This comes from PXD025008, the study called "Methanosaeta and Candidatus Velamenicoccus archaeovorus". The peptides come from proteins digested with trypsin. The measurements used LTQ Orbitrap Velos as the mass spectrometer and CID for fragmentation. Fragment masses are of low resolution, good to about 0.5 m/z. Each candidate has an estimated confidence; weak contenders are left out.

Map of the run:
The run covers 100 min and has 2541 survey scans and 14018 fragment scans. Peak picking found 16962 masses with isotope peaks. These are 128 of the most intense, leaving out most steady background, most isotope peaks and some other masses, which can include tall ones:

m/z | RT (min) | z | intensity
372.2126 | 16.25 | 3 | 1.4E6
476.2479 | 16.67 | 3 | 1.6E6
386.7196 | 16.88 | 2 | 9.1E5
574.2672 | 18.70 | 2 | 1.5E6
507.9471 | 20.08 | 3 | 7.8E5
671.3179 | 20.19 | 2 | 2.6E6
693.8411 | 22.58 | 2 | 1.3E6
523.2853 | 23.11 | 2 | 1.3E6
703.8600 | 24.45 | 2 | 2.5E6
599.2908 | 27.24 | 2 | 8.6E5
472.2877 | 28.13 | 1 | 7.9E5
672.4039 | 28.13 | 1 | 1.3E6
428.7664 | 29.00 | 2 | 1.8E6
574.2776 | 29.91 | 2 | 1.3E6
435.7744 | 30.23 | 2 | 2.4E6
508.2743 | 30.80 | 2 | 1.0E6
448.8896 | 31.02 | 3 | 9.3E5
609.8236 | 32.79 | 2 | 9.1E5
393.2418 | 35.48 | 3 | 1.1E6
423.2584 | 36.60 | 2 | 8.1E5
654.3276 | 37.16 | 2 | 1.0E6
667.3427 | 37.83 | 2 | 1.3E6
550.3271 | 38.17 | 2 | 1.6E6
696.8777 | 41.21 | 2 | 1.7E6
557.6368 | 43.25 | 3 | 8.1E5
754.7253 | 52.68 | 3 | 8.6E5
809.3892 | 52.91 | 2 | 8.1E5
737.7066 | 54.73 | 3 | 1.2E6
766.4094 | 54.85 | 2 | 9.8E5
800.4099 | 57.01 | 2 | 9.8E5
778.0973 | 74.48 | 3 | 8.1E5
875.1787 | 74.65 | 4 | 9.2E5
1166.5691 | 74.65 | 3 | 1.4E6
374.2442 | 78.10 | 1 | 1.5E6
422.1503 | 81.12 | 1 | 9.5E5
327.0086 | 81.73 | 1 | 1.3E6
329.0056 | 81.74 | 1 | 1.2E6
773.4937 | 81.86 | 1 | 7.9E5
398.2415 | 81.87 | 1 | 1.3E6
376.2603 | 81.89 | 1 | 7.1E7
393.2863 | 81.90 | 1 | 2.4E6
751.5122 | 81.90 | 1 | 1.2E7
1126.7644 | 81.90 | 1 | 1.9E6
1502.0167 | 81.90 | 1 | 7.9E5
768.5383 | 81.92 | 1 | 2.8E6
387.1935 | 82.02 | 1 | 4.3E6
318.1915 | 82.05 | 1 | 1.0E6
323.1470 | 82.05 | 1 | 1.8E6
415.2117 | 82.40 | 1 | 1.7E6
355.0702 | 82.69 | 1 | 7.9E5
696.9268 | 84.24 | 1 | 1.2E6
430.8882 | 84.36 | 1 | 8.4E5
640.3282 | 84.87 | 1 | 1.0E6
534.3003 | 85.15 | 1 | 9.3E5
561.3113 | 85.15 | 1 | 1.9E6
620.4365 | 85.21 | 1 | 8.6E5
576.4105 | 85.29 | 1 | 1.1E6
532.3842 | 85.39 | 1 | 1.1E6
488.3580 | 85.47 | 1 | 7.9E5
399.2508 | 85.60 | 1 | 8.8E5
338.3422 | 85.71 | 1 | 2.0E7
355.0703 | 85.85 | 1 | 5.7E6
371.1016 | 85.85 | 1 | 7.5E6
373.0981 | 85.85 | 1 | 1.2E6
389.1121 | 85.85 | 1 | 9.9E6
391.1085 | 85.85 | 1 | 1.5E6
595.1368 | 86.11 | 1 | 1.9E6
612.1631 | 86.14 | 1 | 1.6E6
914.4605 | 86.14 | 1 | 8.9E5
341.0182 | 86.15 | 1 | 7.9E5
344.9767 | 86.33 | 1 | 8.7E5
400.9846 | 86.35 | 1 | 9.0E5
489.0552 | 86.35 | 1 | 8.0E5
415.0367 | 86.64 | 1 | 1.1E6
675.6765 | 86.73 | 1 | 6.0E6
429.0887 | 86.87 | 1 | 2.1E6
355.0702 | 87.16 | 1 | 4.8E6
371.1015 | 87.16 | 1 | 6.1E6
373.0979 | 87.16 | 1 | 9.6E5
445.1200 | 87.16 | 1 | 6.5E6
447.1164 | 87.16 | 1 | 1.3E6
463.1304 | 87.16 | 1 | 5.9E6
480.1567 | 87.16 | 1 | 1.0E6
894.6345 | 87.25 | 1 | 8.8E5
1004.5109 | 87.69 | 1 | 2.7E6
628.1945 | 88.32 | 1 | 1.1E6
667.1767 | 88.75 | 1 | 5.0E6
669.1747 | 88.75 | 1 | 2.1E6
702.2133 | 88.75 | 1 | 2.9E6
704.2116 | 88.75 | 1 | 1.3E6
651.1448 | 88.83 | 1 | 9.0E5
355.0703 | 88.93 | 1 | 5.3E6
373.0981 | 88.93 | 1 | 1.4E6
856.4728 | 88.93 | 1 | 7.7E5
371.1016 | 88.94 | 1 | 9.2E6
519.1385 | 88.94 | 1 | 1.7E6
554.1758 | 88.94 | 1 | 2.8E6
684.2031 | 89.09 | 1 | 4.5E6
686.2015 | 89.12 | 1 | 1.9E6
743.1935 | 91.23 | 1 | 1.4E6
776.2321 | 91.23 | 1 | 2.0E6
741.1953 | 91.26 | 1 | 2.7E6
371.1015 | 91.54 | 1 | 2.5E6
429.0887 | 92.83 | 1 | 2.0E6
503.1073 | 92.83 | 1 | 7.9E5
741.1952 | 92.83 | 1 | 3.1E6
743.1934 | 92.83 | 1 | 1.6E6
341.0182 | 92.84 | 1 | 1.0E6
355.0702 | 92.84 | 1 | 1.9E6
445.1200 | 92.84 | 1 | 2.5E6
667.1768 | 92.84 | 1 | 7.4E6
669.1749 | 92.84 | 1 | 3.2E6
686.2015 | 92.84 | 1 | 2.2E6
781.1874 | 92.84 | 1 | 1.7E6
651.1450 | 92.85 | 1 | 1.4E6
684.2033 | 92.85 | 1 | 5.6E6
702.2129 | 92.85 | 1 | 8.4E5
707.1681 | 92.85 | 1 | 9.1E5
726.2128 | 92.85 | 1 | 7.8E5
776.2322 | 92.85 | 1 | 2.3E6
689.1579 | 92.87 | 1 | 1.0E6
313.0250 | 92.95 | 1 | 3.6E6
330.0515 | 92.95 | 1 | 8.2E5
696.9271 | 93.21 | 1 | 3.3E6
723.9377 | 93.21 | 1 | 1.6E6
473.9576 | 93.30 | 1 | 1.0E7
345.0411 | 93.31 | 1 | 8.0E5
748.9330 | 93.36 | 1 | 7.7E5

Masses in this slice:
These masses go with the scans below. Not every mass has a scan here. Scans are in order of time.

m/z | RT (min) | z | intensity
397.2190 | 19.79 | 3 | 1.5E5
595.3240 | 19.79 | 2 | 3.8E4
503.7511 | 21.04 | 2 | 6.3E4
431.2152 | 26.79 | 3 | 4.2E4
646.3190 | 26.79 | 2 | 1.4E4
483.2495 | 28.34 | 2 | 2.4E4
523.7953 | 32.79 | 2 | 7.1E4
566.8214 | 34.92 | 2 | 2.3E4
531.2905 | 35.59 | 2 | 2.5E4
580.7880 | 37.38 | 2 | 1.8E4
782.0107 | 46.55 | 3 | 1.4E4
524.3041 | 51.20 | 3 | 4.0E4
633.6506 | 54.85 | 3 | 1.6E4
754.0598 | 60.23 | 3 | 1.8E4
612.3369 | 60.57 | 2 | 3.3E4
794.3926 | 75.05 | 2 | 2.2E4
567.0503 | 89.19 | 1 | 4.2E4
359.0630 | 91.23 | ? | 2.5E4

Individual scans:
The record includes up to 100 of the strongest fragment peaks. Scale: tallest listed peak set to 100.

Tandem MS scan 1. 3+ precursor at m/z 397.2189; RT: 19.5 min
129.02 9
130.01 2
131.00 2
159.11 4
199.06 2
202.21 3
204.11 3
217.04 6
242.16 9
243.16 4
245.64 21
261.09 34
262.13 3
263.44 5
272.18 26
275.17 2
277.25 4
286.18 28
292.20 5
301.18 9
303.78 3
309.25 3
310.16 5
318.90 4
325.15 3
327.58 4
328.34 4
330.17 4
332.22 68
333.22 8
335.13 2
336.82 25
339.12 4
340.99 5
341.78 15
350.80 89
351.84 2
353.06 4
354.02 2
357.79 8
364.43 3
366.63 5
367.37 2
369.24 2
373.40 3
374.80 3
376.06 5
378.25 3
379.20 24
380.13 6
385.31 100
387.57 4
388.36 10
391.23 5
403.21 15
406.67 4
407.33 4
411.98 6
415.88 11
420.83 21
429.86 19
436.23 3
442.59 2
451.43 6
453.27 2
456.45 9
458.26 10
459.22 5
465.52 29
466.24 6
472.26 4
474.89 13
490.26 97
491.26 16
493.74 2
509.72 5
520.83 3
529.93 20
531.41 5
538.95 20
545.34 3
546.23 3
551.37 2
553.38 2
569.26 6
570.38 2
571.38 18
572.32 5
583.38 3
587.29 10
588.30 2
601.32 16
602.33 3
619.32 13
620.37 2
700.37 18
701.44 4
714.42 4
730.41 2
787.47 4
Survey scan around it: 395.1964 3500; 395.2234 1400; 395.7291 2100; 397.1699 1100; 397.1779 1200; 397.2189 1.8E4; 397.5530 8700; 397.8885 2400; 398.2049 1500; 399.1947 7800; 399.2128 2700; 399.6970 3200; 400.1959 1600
Annotated peaks:
mz,ion
204.11,y2 +GK
261.09,y3 +G
332.22,y4 +A
403.21,y5 +A
490.26,y6 +S
245.64,y6(2+)
619.32,y7 +E
474.89,y10(2+) +SEL
538.95,y11(2+) +K
242.16,b2 +LK
458.26,b4 +SE
571.38,b5 +L
286.18,b5(2+)
700.37,b6 +E
350.80,b6(2+)
787.47,b7 +S
429.86,b8(2+) +A
465.52,b9(2+) +A
601.32,y7-H2O
357.79,y8-H2O(2+)
529.93,y11-H2O(2+)
553.38,b5-H2O
341.78,b6-H2O(2+)
420.83,b8-H2O(2+)
456.45,b9-H2O(2+)
301.18,a3 or y7-H2O(2+)
385.31,y5-H2O or b7-H2O(2+)
491.26,y6 13C
572.32,b5 13C
602.33,y7-H2O 13C
620.37,y7 13C
701.44,b6 13C
Suggested sequence: LKSELESAAGGK - almost certain

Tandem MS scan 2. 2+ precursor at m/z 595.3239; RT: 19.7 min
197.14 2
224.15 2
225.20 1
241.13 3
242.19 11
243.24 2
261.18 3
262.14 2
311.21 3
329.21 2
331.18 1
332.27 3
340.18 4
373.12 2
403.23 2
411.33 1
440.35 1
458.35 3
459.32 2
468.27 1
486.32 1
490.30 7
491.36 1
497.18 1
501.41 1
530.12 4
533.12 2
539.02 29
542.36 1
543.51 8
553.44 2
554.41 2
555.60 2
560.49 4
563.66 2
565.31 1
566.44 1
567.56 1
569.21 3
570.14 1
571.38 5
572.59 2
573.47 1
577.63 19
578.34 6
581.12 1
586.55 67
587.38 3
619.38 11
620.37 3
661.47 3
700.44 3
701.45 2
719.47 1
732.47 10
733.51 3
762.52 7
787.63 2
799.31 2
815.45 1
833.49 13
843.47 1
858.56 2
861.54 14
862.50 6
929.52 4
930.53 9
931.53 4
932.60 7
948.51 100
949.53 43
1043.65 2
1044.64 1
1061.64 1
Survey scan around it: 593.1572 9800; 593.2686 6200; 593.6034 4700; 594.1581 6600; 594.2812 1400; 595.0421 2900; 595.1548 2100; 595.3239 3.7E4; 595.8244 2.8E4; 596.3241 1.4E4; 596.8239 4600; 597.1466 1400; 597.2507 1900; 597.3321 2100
The same neutral mass as scan 1, in a different charge state and at about the same time. Shared peaks include scan 1's b4, b5, b6, y3, y4, y6, y7 and y11(2+).
Annotated peaks:
mz,ion
261.18,y3 +GGK
332.27,y4 +A
490.30,y6 +SA
619.38,y7 +E
732.47,y8 +L
861.54,y9 +E
948.51,y10 +S
539.02,y11(2+) +K
242.19,b2 +LK
458.35,b4 +SE
571.38,b5 +L
700.44,b6 +E
929.52,b9 +SAA
930.53,y10-H2O
311.21,b3-H2O
553.44,b5-H2O
554.41,b5-NH3
543.51,a5
586.55,precursor-H2O(2+)
491.36,y6 13C
620.37,y7 13C
701.45,b6 13C
733.51,y8 13C
862.50,y9 13C
949.53,y10 13C
Suggested sequence: LKSELESAAGGK - almost certain

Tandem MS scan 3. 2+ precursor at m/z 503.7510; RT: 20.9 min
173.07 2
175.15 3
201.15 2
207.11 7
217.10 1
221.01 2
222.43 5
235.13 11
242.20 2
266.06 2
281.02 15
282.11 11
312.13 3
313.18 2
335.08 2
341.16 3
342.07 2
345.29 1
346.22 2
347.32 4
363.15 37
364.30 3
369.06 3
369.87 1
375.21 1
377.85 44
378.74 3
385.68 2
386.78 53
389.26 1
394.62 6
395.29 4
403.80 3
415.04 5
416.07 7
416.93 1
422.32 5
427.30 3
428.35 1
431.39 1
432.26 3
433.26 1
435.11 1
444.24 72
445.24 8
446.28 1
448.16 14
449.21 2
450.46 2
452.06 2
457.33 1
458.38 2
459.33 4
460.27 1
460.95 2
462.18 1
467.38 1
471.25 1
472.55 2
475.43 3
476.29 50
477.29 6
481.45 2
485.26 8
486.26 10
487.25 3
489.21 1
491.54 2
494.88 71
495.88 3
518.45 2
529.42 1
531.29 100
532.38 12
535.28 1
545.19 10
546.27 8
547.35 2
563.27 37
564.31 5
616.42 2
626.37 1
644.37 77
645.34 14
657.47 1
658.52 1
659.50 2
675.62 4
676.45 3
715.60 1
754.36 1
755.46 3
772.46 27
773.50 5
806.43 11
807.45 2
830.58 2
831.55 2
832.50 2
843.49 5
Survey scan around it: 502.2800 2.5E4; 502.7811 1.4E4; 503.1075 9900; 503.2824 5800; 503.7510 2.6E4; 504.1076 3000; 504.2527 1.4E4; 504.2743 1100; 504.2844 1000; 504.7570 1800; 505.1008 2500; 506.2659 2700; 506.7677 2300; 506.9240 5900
Annotated peaks:
mz,ion
175.15,y1 +R
347.32,y3 +GD
444.24,y4 +P
531.29,y5 +S
644.37,y6 +L
772.46,y7 +Q
386.78,y7(2+)
843.49,y8 +A
422.32,y8(2+)
235.13,b2 +YA
363.15,b3 +Q
476.29,b4 +L
563.27,b5 +S
427.30,y4-NH3
755.46,y7-NH3
459.33,b4-NH3
545.19,b5-H2O
207.11,a2
494.88,precursor-H2O(2+)
364.30,b3 13C
445.24,y4 13C
460.27,b4-NH3 13C
477.29,b4 13C
532.38,y5 13C
564.31,b5 13C
645.34,y6 13C
773.50,y7 13C
Suggested sequence: YAQLSPGDR - almost certain

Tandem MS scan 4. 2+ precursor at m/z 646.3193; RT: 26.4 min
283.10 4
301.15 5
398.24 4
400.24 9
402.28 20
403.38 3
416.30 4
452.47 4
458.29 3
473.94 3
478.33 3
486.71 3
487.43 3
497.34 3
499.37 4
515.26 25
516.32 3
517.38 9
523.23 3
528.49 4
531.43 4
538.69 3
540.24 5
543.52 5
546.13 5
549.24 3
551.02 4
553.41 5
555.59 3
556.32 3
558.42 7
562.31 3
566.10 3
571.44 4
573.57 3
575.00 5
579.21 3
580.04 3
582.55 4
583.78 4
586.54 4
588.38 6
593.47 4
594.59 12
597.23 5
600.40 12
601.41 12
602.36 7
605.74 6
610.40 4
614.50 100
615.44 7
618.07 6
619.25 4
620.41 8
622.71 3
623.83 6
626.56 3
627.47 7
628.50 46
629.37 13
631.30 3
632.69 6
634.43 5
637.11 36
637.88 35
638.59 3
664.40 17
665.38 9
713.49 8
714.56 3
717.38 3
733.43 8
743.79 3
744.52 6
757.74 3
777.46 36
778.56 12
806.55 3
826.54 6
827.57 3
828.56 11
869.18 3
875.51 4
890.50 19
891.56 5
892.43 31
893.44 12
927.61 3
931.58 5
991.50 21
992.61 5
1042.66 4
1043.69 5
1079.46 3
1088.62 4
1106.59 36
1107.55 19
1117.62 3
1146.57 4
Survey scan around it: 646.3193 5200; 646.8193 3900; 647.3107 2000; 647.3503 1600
Annotated peaks:
mz,ion
402.28,y3 +NLR
517.38,y4 +D
664.40,y5 +M(ox)
777.46,y6 +I
892.43,y7 +D
991.50,y8 +V
1106.59,y9 +D
301.15,b3 +GKD
400.24,b4 +V
515.26,b5 +D
628.50,b6 +I
890.50,b8 +M(ox)D
1117.62,b10 +NL
499.37,y4-H2O
1088.62,y9-H2O
283.10,b3-H2O
497.34,b5-H2O
610.40,b6-H2O
600.40,a6
637.11,precursor-H2O(2+)
403.38,y3 13C
516.32,b5 13C
629.37,b6 13C
665.38,y5 13C
778.56,y6 13C
891.56,b8 13C
893.44,y7 13C
992.61,y8 13C
1107.55,y9 13C
Suggested sequence: GKDVDIM(ox)DNLR - almost certain

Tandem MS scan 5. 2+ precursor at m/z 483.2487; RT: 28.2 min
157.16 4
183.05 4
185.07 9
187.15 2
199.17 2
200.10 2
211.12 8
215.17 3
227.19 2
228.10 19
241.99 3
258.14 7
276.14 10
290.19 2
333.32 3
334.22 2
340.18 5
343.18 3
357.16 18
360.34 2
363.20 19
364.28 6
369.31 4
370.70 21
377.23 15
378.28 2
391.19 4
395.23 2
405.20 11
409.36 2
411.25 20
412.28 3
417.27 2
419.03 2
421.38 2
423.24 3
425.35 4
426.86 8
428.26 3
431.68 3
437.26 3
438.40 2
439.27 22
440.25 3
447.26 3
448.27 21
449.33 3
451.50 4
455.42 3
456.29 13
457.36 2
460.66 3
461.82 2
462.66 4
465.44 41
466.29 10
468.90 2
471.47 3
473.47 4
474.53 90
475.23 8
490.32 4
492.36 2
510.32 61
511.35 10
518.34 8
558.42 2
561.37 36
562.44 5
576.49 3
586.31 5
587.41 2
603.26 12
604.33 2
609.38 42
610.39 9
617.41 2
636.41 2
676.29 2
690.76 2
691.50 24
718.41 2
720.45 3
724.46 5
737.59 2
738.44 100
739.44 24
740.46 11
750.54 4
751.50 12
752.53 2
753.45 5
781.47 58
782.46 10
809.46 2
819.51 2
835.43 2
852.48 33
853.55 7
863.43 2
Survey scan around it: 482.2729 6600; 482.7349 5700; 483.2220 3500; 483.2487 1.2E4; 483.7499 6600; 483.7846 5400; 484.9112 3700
Annotated peaks:
mz,ion
276.14,y2 +EK
363.20,y3 +S
510.32,y4 +F
609.38,y5 +V
738.44,y6 +E
852.48,y7 +N
426.86,y7(2+)
228.10,b2 +LN
357.16,b3 +E
456.29,b4 +V
603.26,b5 +F
258.14,y2-H2O
720.45,y6-H2O
835.43,y7-NH3
211.12,b2-NH3
340.18,b3-NH3
439.27,b4-NH3
586.31,b5-NH3
474.53,precursor-H2O(2+)
364.28,y3 13C
440.25,b4-NH3 13C
457.36,b4 13C
511.35,y4 13C
587.41,b5-NH3 13C
604.33,b5 13C
610.39,y5 13C
739.44,y6 13C
853.55,y7 13C
Suggested sequence: LNEVFSEK - almost certain

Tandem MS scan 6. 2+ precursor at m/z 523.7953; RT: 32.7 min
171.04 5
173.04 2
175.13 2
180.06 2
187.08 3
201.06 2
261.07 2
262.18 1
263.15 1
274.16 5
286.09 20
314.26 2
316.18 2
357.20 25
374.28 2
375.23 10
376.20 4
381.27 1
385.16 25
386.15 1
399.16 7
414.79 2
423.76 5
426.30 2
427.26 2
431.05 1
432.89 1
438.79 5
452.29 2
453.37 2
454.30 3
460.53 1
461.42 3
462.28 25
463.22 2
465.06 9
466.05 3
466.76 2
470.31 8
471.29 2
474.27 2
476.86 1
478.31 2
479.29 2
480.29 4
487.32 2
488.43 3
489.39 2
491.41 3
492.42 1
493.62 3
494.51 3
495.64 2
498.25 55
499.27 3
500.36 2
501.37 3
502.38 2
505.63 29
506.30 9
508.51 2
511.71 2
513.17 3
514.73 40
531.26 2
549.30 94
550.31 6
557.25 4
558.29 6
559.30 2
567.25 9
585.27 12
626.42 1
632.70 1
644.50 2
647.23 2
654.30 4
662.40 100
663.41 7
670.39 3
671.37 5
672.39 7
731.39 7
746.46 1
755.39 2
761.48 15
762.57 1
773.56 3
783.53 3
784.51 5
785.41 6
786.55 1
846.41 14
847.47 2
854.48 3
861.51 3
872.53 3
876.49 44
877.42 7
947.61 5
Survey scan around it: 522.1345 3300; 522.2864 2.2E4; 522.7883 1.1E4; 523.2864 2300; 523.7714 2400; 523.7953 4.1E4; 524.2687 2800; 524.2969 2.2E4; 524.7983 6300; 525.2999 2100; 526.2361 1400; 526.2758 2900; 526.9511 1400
Annotated peaks:
mz,ion
175.13,y1 +R
274.16,y2 +V
375.23,y3 +T
462.28,y4 +S
549.30,y5 +S
662.40,y6 +L
761.48,y7 +V
876.49,y8 +D
947.61,y9 +A
171.04,b2 +VA
286.09,b3 +D
385.16,b4 +V
498.25,b5 +L
585.27,b6 +S
672.39,b7 +S
872.53,b9 +TV
531.26,y5-H2O
480.29,b5-H2O
567.25,b6-H2O
654.30,b7-H2O
755.39,b8-H2O
854.48,b9-H2O
470.31,a5
357.20,a4 or y3-H2O
514.73,precursor-H2O(2+)
376.20,y3 13C
386.15,b4 13C
463.22,y4 13C
499.27,b5 13C
550.31,y5 13C
663.41,y6 13C
762.57,y7 13C
877.42,y8 13C
Suggested sequence: VADVLSSTVR - almost certain

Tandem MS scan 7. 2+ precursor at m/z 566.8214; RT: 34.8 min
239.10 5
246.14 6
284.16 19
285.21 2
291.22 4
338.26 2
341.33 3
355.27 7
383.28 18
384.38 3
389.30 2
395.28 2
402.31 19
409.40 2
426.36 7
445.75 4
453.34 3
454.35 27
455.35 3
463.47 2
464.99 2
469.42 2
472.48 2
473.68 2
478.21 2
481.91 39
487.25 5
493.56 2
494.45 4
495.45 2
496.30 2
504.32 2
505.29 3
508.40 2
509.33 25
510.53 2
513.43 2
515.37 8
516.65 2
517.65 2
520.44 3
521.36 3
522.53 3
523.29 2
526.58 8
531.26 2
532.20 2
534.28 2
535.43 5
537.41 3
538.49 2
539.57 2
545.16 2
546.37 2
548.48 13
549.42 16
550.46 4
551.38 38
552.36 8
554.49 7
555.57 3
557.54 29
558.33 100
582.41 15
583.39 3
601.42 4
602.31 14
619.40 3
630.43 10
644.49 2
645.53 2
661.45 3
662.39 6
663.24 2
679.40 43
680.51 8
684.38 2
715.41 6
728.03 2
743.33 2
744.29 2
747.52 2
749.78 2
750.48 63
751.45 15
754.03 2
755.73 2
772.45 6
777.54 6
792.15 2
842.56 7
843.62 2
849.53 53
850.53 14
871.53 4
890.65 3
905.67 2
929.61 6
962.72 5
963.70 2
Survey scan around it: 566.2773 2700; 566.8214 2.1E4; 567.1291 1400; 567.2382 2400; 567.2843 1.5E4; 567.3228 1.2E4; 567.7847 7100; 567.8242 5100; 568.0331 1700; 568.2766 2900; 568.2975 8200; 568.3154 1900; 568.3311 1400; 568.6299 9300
Annotated peaks:
mz,ion
291.22,y3 +SGK
551.38,y5 +PY
679.40,y6 +Q
750.48,y7 +A
849.53,y8 +V
481.91,y9(2+) +I
284.16,b3 +GLI
383.28,b4 +V
582.41,b6 +AQ
842.56,b8 +PY
929.61,b9 +S
454.35,b5 or y4
384.38,b4 13C
552.36,y5 13C
583.39,b6 13C
680.51,y6 13C
751.45,y7 13C
843.62,b8 13C
850.53,y8 13C
Suggested sequence: GLIVAQPYSGK - almost certain

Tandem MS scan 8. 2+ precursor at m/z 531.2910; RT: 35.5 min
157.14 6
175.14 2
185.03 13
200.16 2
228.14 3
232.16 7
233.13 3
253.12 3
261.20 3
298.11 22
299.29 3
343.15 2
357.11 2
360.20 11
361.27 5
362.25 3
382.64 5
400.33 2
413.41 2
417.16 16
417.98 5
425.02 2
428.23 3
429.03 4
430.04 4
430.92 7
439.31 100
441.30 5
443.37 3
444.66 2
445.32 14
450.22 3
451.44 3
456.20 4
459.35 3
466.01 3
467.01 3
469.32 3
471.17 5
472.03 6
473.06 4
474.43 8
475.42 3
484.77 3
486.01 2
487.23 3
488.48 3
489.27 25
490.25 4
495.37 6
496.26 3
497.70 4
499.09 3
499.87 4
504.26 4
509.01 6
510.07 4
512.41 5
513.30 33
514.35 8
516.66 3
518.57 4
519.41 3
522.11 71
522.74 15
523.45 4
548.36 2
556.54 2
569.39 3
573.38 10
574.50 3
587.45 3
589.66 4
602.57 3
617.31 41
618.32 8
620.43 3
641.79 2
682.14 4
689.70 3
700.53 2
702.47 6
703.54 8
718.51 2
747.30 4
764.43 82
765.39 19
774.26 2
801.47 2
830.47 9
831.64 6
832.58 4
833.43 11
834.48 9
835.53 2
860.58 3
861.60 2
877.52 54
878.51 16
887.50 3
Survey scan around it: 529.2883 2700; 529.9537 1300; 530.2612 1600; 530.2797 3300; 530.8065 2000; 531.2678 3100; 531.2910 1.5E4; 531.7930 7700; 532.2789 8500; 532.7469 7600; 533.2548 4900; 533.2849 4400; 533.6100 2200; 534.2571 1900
Annotated peaks:
mz,ion
175.14,y1 +R
232.16,y2 +G
360.20,y3 +Q
489.27,y4 +E
617.31,y5 +Q
764.43,y6 +F
877.52,y7 +L
439.31,y7(2+)
185.03,b2 +AI
298.11,b3 +L
445.32,b4 +F
573.38,b5 +Q
702.47,b6 +E
830.47,b7 +Q
887.50,b8 +G
522.11,precursor-H2O(2+)
490.25,y4 13C
574.50,b5 13C
618.32,y5 13C
765.39,y6 13C
831.64,b7 13C
878.51,y7 13C
Suggested sequence: AILFQEQGR - almost certain

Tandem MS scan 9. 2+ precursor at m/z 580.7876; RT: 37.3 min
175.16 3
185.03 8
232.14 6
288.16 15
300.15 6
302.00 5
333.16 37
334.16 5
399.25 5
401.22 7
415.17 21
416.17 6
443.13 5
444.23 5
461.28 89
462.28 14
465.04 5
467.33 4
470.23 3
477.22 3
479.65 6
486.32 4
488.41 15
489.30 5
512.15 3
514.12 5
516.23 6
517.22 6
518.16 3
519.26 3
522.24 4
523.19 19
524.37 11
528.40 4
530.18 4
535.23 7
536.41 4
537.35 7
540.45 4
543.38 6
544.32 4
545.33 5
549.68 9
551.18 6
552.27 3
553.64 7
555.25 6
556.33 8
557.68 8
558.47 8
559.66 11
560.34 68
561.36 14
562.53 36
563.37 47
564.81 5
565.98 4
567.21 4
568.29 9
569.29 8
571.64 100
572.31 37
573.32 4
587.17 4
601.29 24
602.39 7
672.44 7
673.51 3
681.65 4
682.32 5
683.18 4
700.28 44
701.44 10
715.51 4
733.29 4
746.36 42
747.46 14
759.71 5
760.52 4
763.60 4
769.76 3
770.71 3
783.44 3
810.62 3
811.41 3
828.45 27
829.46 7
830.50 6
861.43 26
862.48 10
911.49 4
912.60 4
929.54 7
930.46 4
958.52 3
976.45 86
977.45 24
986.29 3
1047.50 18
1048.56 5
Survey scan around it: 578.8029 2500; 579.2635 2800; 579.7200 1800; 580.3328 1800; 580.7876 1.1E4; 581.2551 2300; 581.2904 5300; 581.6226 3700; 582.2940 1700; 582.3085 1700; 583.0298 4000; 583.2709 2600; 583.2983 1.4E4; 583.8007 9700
Annotated peaks:
mz,ion
175.16,y1 +R
232.14,y2 +G
333.16,y3 +T
461.28,y4 +Q
560.34,y5 +V
746.36,y6 +W
861.43,y7 +D
976.45,y8 +D
1047.50,y9 +A
185.03,b2 +IA
300.15,b3 +D
415.17,b4 +D
601.29,b5 +W
700.28,b6 +V
828.45,b7 +Q
929.54,b8 +T
444.23,y4-NH3
682.32,b6-H2O
811.41,b7-NH3
911.49,b8-H2O
571.64,precursor-H2O(2+)
416.17,b4 13C
462.28,y4 13C
561.36,y5 13C
602.39,b5 13C
701.44,b6 13C
747.46,y6 13C
829.46,b7 13C
862.48,y7 13C
930.46,b8 13C
977.45,y8 13C
1048.56,y9 13C
Suggested sequence: IADDWVQTGR - almost certain

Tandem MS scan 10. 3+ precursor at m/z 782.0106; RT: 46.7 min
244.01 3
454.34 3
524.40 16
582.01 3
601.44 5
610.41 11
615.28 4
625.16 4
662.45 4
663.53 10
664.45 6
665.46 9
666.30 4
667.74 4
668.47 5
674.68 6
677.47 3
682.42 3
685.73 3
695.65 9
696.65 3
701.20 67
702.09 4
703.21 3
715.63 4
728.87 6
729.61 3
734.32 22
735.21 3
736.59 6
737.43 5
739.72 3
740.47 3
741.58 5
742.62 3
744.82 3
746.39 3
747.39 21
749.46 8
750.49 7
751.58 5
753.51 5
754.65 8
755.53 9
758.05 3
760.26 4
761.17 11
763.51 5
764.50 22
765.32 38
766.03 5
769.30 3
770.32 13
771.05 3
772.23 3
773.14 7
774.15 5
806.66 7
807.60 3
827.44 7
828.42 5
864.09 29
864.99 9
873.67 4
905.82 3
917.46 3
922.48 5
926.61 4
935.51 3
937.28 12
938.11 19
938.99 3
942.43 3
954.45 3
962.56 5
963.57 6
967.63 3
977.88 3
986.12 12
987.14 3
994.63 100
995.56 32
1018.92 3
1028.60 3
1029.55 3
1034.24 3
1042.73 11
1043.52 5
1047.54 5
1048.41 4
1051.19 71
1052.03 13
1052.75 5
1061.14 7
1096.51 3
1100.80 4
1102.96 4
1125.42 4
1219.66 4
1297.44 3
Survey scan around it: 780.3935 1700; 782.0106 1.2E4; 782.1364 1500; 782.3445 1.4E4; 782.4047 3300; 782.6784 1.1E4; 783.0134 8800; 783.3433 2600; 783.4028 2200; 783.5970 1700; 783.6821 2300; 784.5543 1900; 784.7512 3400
Annotated peaks:
mz,ion
827.44,y7
1047.54,y9 +GY
524.40,y9(2+)
1219.66,y11 +GN(deam)
610.41,y11(2+)
864.09,y15(2+)
937.28,y16(2+) +M(ox)
994.63,y17(2+) +N
663.53,y17(3+)
1051.19,y18(2+) +L
701.20,y18(3+)
734.32,y19(3+) +V
244.01,b3 +SGV
1125.42,b10
1297.44,b12 +GN(deam)
1048.41,y9 13C
Suggested sequence: SGVLNM(ox)NDYDGN(deam)GYYFNAGKK - almost certain

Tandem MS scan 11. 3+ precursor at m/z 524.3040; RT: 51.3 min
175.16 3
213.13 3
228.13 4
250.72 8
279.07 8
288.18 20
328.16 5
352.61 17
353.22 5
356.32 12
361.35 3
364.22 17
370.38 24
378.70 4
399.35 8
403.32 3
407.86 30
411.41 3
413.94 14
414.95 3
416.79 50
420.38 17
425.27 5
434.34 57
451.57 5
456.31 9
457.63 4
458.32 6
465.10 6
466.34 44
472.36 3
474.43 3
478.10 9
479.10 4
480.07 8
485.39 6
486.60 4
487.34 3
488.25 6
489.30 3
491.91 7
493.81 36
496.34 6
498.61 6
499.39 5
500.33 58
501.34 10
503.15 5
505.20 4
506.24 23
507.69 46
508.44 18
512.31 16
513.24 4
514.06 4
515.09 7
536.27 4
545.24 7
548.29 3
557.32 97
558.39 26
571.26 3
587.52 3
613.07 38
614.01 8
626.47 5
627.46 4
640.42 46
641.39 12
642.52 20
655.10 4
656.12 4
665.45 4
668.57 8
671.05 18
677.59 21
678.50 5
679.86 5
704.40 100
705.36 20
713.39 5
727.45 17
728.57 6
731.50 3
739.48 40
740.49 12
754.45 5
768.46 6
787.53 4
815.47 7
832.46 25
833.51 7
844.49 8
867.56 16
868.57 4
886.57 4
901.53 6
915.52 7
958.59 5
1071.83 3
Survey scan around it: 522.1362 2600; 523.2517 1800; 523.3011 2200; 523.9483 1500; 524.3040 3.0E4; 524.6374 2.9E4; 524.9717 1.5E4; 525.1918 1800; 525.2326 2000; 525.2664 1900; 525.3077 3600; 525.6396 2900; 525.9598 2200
Annotated peaks:
mz,ion
175.16,y1 +R
288.18,y2 +I
403.32,y3 +D
500.33,y4 +P
250.72,y4(2+)
557.32,y5 +G
704.40,y6 +F
832.46,y7 +Q
416.79,y7(2+)
466.34,y8(2+) +V
665.45,y12(2+)
456.31,b4
640.42,b6 +AL
739.48,b7 +V
370.38,b7(2+)
867.56,b8 +Q
434.34,b8(2+)
507.69,b9(2+) +F
642.52,b12(2+) +GPD
407.86,y7-H2O(2+)
501.34,y4 13C
641.39,b6 13C
705.36,y6 13C
740.49,b7 13C
833.51,y7 13C
868.57,b8 13C
Suggested sequence: IKDVALVQFGPDIR - almost certain

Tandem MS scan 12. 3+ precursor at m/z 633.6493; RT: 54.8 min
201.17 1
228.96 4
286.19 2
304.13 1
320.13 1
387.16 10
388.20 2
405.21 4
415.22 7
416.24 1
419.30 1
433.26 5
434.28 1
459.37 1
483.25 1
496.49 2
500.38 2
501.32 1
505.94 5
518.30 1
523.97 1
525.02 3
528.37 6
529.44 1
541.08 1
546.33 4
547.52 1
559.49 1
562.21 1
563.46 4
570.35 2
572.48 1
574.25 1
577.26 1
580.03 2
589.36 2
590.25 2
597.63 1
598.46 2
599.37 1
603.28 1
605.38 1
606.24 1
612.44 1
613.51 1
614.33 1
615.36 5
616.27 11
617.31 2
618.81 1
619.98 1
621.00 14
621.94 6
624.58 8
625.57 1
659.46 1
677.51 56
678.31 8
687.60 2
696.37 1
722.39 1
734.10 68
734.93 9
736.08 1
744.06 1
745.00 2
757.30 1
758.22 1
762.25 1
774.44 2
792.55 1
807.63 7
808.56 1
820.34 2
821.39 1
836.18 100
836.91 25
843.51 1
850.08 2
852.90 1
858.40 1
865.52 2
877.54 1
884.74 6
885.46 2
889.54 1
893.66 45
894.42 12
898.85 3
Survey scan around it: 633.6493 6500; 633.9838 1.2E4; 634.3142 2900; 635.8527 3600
Annotated peaks:
mz,ion
505.94,y9(2+)
563.46,y10(2+) +D
621.00,y11(2+) +D
677.51,y12(2+) +L
734.10,y13(2+) +I
807.63,y14(2+) +F
836.18,y15(2+) +G
893.66,y16(2+) +D
228.96,b2 +ID
433.26,b4 +GF
546.33,b5 +I
415.22,b4-H2O
528.37,b5-H2O
405.21,a4
416.24,b4-H2O 13C
434.28,b4 13C
529.44,b5-H2O 13C
547.52,b5 13C
Suggested sequence: IDGFILDDSGKEIGYEK - highly likely

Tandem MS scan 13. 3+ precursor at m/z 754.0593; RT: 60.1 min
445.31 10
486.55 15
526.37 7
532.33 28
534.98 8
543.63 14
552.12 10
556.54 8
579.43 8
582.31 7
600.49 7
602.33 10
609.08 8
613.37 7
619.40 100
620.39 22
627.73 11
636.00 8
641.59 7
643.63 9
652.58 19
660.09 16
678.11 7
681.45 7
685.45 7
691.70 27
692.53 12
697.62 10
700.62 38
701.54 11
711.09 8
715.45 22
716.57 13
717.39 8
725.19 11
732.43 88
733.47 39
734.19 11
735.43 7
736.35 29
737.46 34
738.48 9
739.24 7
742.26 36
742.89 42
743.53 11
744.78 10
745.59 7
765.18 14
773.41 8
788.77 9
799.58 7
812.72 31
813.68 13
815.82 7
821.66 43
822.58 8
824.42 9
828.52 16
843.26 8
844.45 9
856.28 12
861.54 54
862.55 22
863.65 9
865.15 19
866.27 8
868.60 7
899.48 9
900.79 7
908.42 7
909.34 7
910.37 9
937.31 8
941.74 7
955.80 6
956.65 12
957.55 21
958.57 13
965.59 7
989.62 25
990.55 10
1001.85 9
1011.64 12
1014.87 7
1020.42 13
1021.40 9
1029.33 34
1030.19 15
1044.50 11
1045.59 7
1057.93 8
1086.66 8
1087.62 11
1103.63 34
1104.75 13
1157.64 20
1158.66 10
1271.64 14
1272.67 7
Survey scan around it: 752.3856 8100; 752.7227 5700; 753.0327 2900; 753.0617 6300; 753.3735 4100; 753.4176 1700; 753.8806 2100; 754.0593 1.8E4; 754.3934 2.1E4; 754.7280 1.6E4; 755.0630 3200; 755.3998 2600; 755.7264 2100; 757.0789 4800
Annotated peaks:
mz,ion
445.31,y4
532.33,y5 +S
619.40,y6 +S
732.43,y7 +I
861.54,y8 +E
989.62,y9 +Q
1103.63,y10 +N
609.08,y11(2+) +L
652.58,y12(2+) +S
773.41,y14(2+) +LE
715.45,b7
828.52,b8 +L
957.55,b9 +E
1044.50,b10 +S
1157.64,b11 +L
579.43,b11(2+)
1271.64,b12 +N
700.62,b13(2+) +Q
821.66,b15(2+) +EI
865.15,b16(2+) +S
908.42,b17(2+) +S
1029.33,b19(2+) +LQ
602.33,y6-NH3
812.72,b15-H2O(2+)
620.39,y6 13C
716.57,b7 13C
733.47,y7 13C
862.55,y8 13C
958.57,b9 13C
990.55,y9 13C
1045.59,b10 13C
1104.75,y10 13C
1158.66,b11 13C
1272.67,b12 13C
Suggested sequence: LKEASGELESLNQEISSLQGK - almost certain

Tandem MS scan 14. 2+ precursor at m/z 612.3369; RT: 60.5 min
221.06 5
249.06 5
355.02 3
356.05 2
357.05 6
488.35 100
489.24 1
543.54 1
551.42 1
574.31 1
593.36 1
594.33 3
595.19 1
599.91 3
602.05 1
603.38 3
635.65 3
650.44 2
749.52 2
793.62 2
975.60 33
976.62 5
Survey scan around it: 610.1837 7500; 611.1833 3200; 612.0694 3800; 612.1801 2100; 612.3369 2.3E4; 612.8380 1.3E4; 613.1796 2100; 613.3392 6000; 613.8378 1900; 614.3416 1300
Annotated peaks:
mz,ion
975.60,y9
488.35,y9(2+)
249.06,b2 +TF
574.31,b5 +PEV
221.06,a2
603.38,precursor-H2O(2+)
976.62,y9 13C
Suggested sequence: TFPEVVTVFGK - highly likely

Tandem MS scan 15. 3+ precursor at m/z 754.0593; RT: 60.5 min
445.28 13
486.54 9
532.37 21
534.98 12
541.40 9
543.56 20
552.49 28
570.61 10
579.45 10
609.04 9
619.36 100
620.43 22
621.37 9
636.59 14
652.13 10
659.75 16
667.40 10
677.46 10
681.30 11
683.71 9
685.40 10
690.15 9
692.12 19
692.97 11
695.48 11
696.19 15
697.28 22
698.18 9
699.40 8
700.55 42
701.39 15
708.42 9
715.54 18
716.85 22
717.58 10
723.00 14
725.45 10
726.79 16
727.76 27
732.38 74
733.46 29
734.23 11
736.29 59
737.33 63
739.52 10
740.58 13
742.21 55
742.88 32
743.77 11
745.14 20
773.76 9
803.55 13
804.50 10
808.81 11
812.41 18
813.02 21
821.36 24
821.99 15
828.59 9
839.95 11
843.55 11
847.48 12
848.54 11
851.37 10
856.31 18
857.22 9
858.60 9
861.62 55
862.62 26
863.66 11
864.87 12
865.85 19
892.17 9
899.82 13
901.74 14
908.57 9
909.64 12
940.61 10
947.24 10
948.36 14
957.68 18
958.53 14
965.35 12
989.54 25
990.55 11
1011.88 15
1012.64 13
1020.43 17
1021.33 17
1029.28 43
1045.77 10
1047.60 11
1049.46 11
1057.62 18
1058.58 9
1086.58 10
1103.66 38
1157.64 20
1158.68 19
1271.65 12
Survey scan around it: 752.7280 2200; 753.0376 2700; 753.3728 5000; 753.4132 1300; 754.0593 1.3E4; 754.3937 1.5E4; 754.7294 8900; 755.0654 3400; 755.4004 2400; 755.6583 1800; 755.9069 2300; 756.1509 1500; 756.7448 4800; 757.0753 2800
The same precursor as scan 13 and at about the same time. Shared peaks include that scan's y4, y5, y6, y7, y8, y9, y10 and y11(2+).
Annotated peaks:
mz,ion
445.28,y4
532.37,y5 +S
619.36,y6 +S
732.38,y7 +I
861.62,y8 +E
989.54,y9 +Q
1103.66,y10 +N
552.49,y10(2+)
609.04,y11(2+) +L
716.85,y13(2+) +ES
1157.64,b11
579.45,b11(2+)
1271.65,b12 +N
636.59,b12(2+)
700.55,b13(2+) +Q
908.57,b17(2+)
1029.28,b19(2+) +LQ
1057.62,b20(2+) +G
620.43,y6 13C
733.46,y7 13C
862.62,y8 13C
990.55,y9 13C
Suggested sequence: LKEASGELESLNQEISSLQGK - almost certain

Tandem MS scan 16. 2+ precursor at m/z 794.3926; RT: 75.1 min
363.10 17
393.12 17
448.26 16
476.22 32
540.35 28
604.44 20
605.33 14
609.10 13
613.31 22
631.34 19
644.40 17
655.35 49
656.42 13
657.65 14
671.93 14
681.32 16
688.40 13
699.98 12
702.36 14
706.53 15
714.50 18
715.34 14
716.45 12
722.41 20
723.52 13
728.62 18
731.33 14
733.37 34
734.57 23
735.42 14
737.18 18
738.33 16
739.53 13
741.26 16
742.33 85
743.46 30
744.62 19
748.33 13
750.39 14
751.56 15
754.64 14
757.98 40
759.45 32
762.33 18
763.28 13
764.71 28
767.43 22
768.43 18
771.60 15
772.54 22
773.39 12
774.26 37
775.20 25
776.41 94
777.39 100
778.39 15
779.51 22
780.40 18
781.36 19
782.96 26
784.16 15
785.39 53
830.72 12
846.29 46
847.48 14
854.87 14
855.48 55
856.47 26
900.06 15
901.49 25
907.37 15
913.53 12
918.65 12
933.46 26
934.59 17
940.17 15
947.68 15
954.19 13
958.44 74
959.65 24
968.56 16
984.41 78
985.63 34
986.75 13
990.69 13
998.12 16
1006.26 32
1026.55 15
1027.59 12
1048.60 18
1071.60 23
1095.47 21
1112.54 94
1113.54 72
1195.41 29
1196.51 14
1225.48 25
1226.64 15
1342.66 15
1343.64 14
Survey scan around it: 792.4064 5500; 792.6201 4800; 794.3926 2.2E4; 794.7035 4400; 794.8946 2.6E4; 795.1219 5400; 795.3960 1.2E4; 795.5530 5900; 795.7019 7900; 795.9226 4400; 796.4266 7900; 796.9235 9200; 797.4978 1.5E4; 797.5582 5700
Annotated peaks:
mz,ion
393.12,y3 +FAR
540.35,y4 +F
655.35,y5 +D
742.33,y6 +S
855.48,y7 +L
984.41,y8 +E
1112.54,y9 +Q
613.31,y10(2+) +I
722.41,y12(2+) +FA
363.10,b4
476.22,b5 +I
733.37,b7 +QE
846.29,b8 +L
933.46,b9 +S
1342.66,b12 +DFF
1095.47,y9-NH3
448.26,a5
604.44,b6 or y10-H2O(2+)
785.39,precursor-H2O(2+)
656.42,y5 13C
743.46,y6 13C
847.48,b8 13C
856.47,y7 13C
934.59,b9 13C
1113.54,y9 13C
1343.64,b12 13C
Suggested sequence: SGFAIQELSDFFAR - almost certain

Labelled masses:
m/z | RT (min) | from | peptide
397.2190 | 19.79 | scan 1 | LKSELESAAGGK
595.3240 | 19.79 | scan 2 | LKSELESAAGGK
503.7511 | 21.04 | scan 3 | YAQLSPGDR
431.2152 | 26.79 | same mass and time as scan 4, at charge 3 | GKDVDIM(ox)DNLR
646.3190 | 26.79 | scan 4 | GKDVDIM(ox)DNLR
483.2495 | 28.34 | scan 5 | LNEVFSEK
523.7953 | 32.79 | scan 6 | VADVLSSTVR
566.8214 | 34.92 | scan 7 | GLIVAQPYSGK
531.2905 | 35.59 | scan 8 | AILFQEQGR
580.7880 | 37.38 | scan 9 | IADDWVQTGR
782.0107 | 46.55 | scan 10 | SGVLNM(ox)NDYDGN(deam)GYYFNAGKK
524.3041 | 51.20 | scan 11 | IKDVALVQFGPDIR
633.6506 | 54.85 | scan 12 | IDGFILDDSGKEIGYEK
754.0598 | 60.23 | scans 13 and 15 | LKEASGELESLNQEISSLQGK
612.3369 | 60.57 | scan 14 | TFPEVVTVFGK
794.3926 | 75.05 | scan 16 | SGFAIQELSDFFAR
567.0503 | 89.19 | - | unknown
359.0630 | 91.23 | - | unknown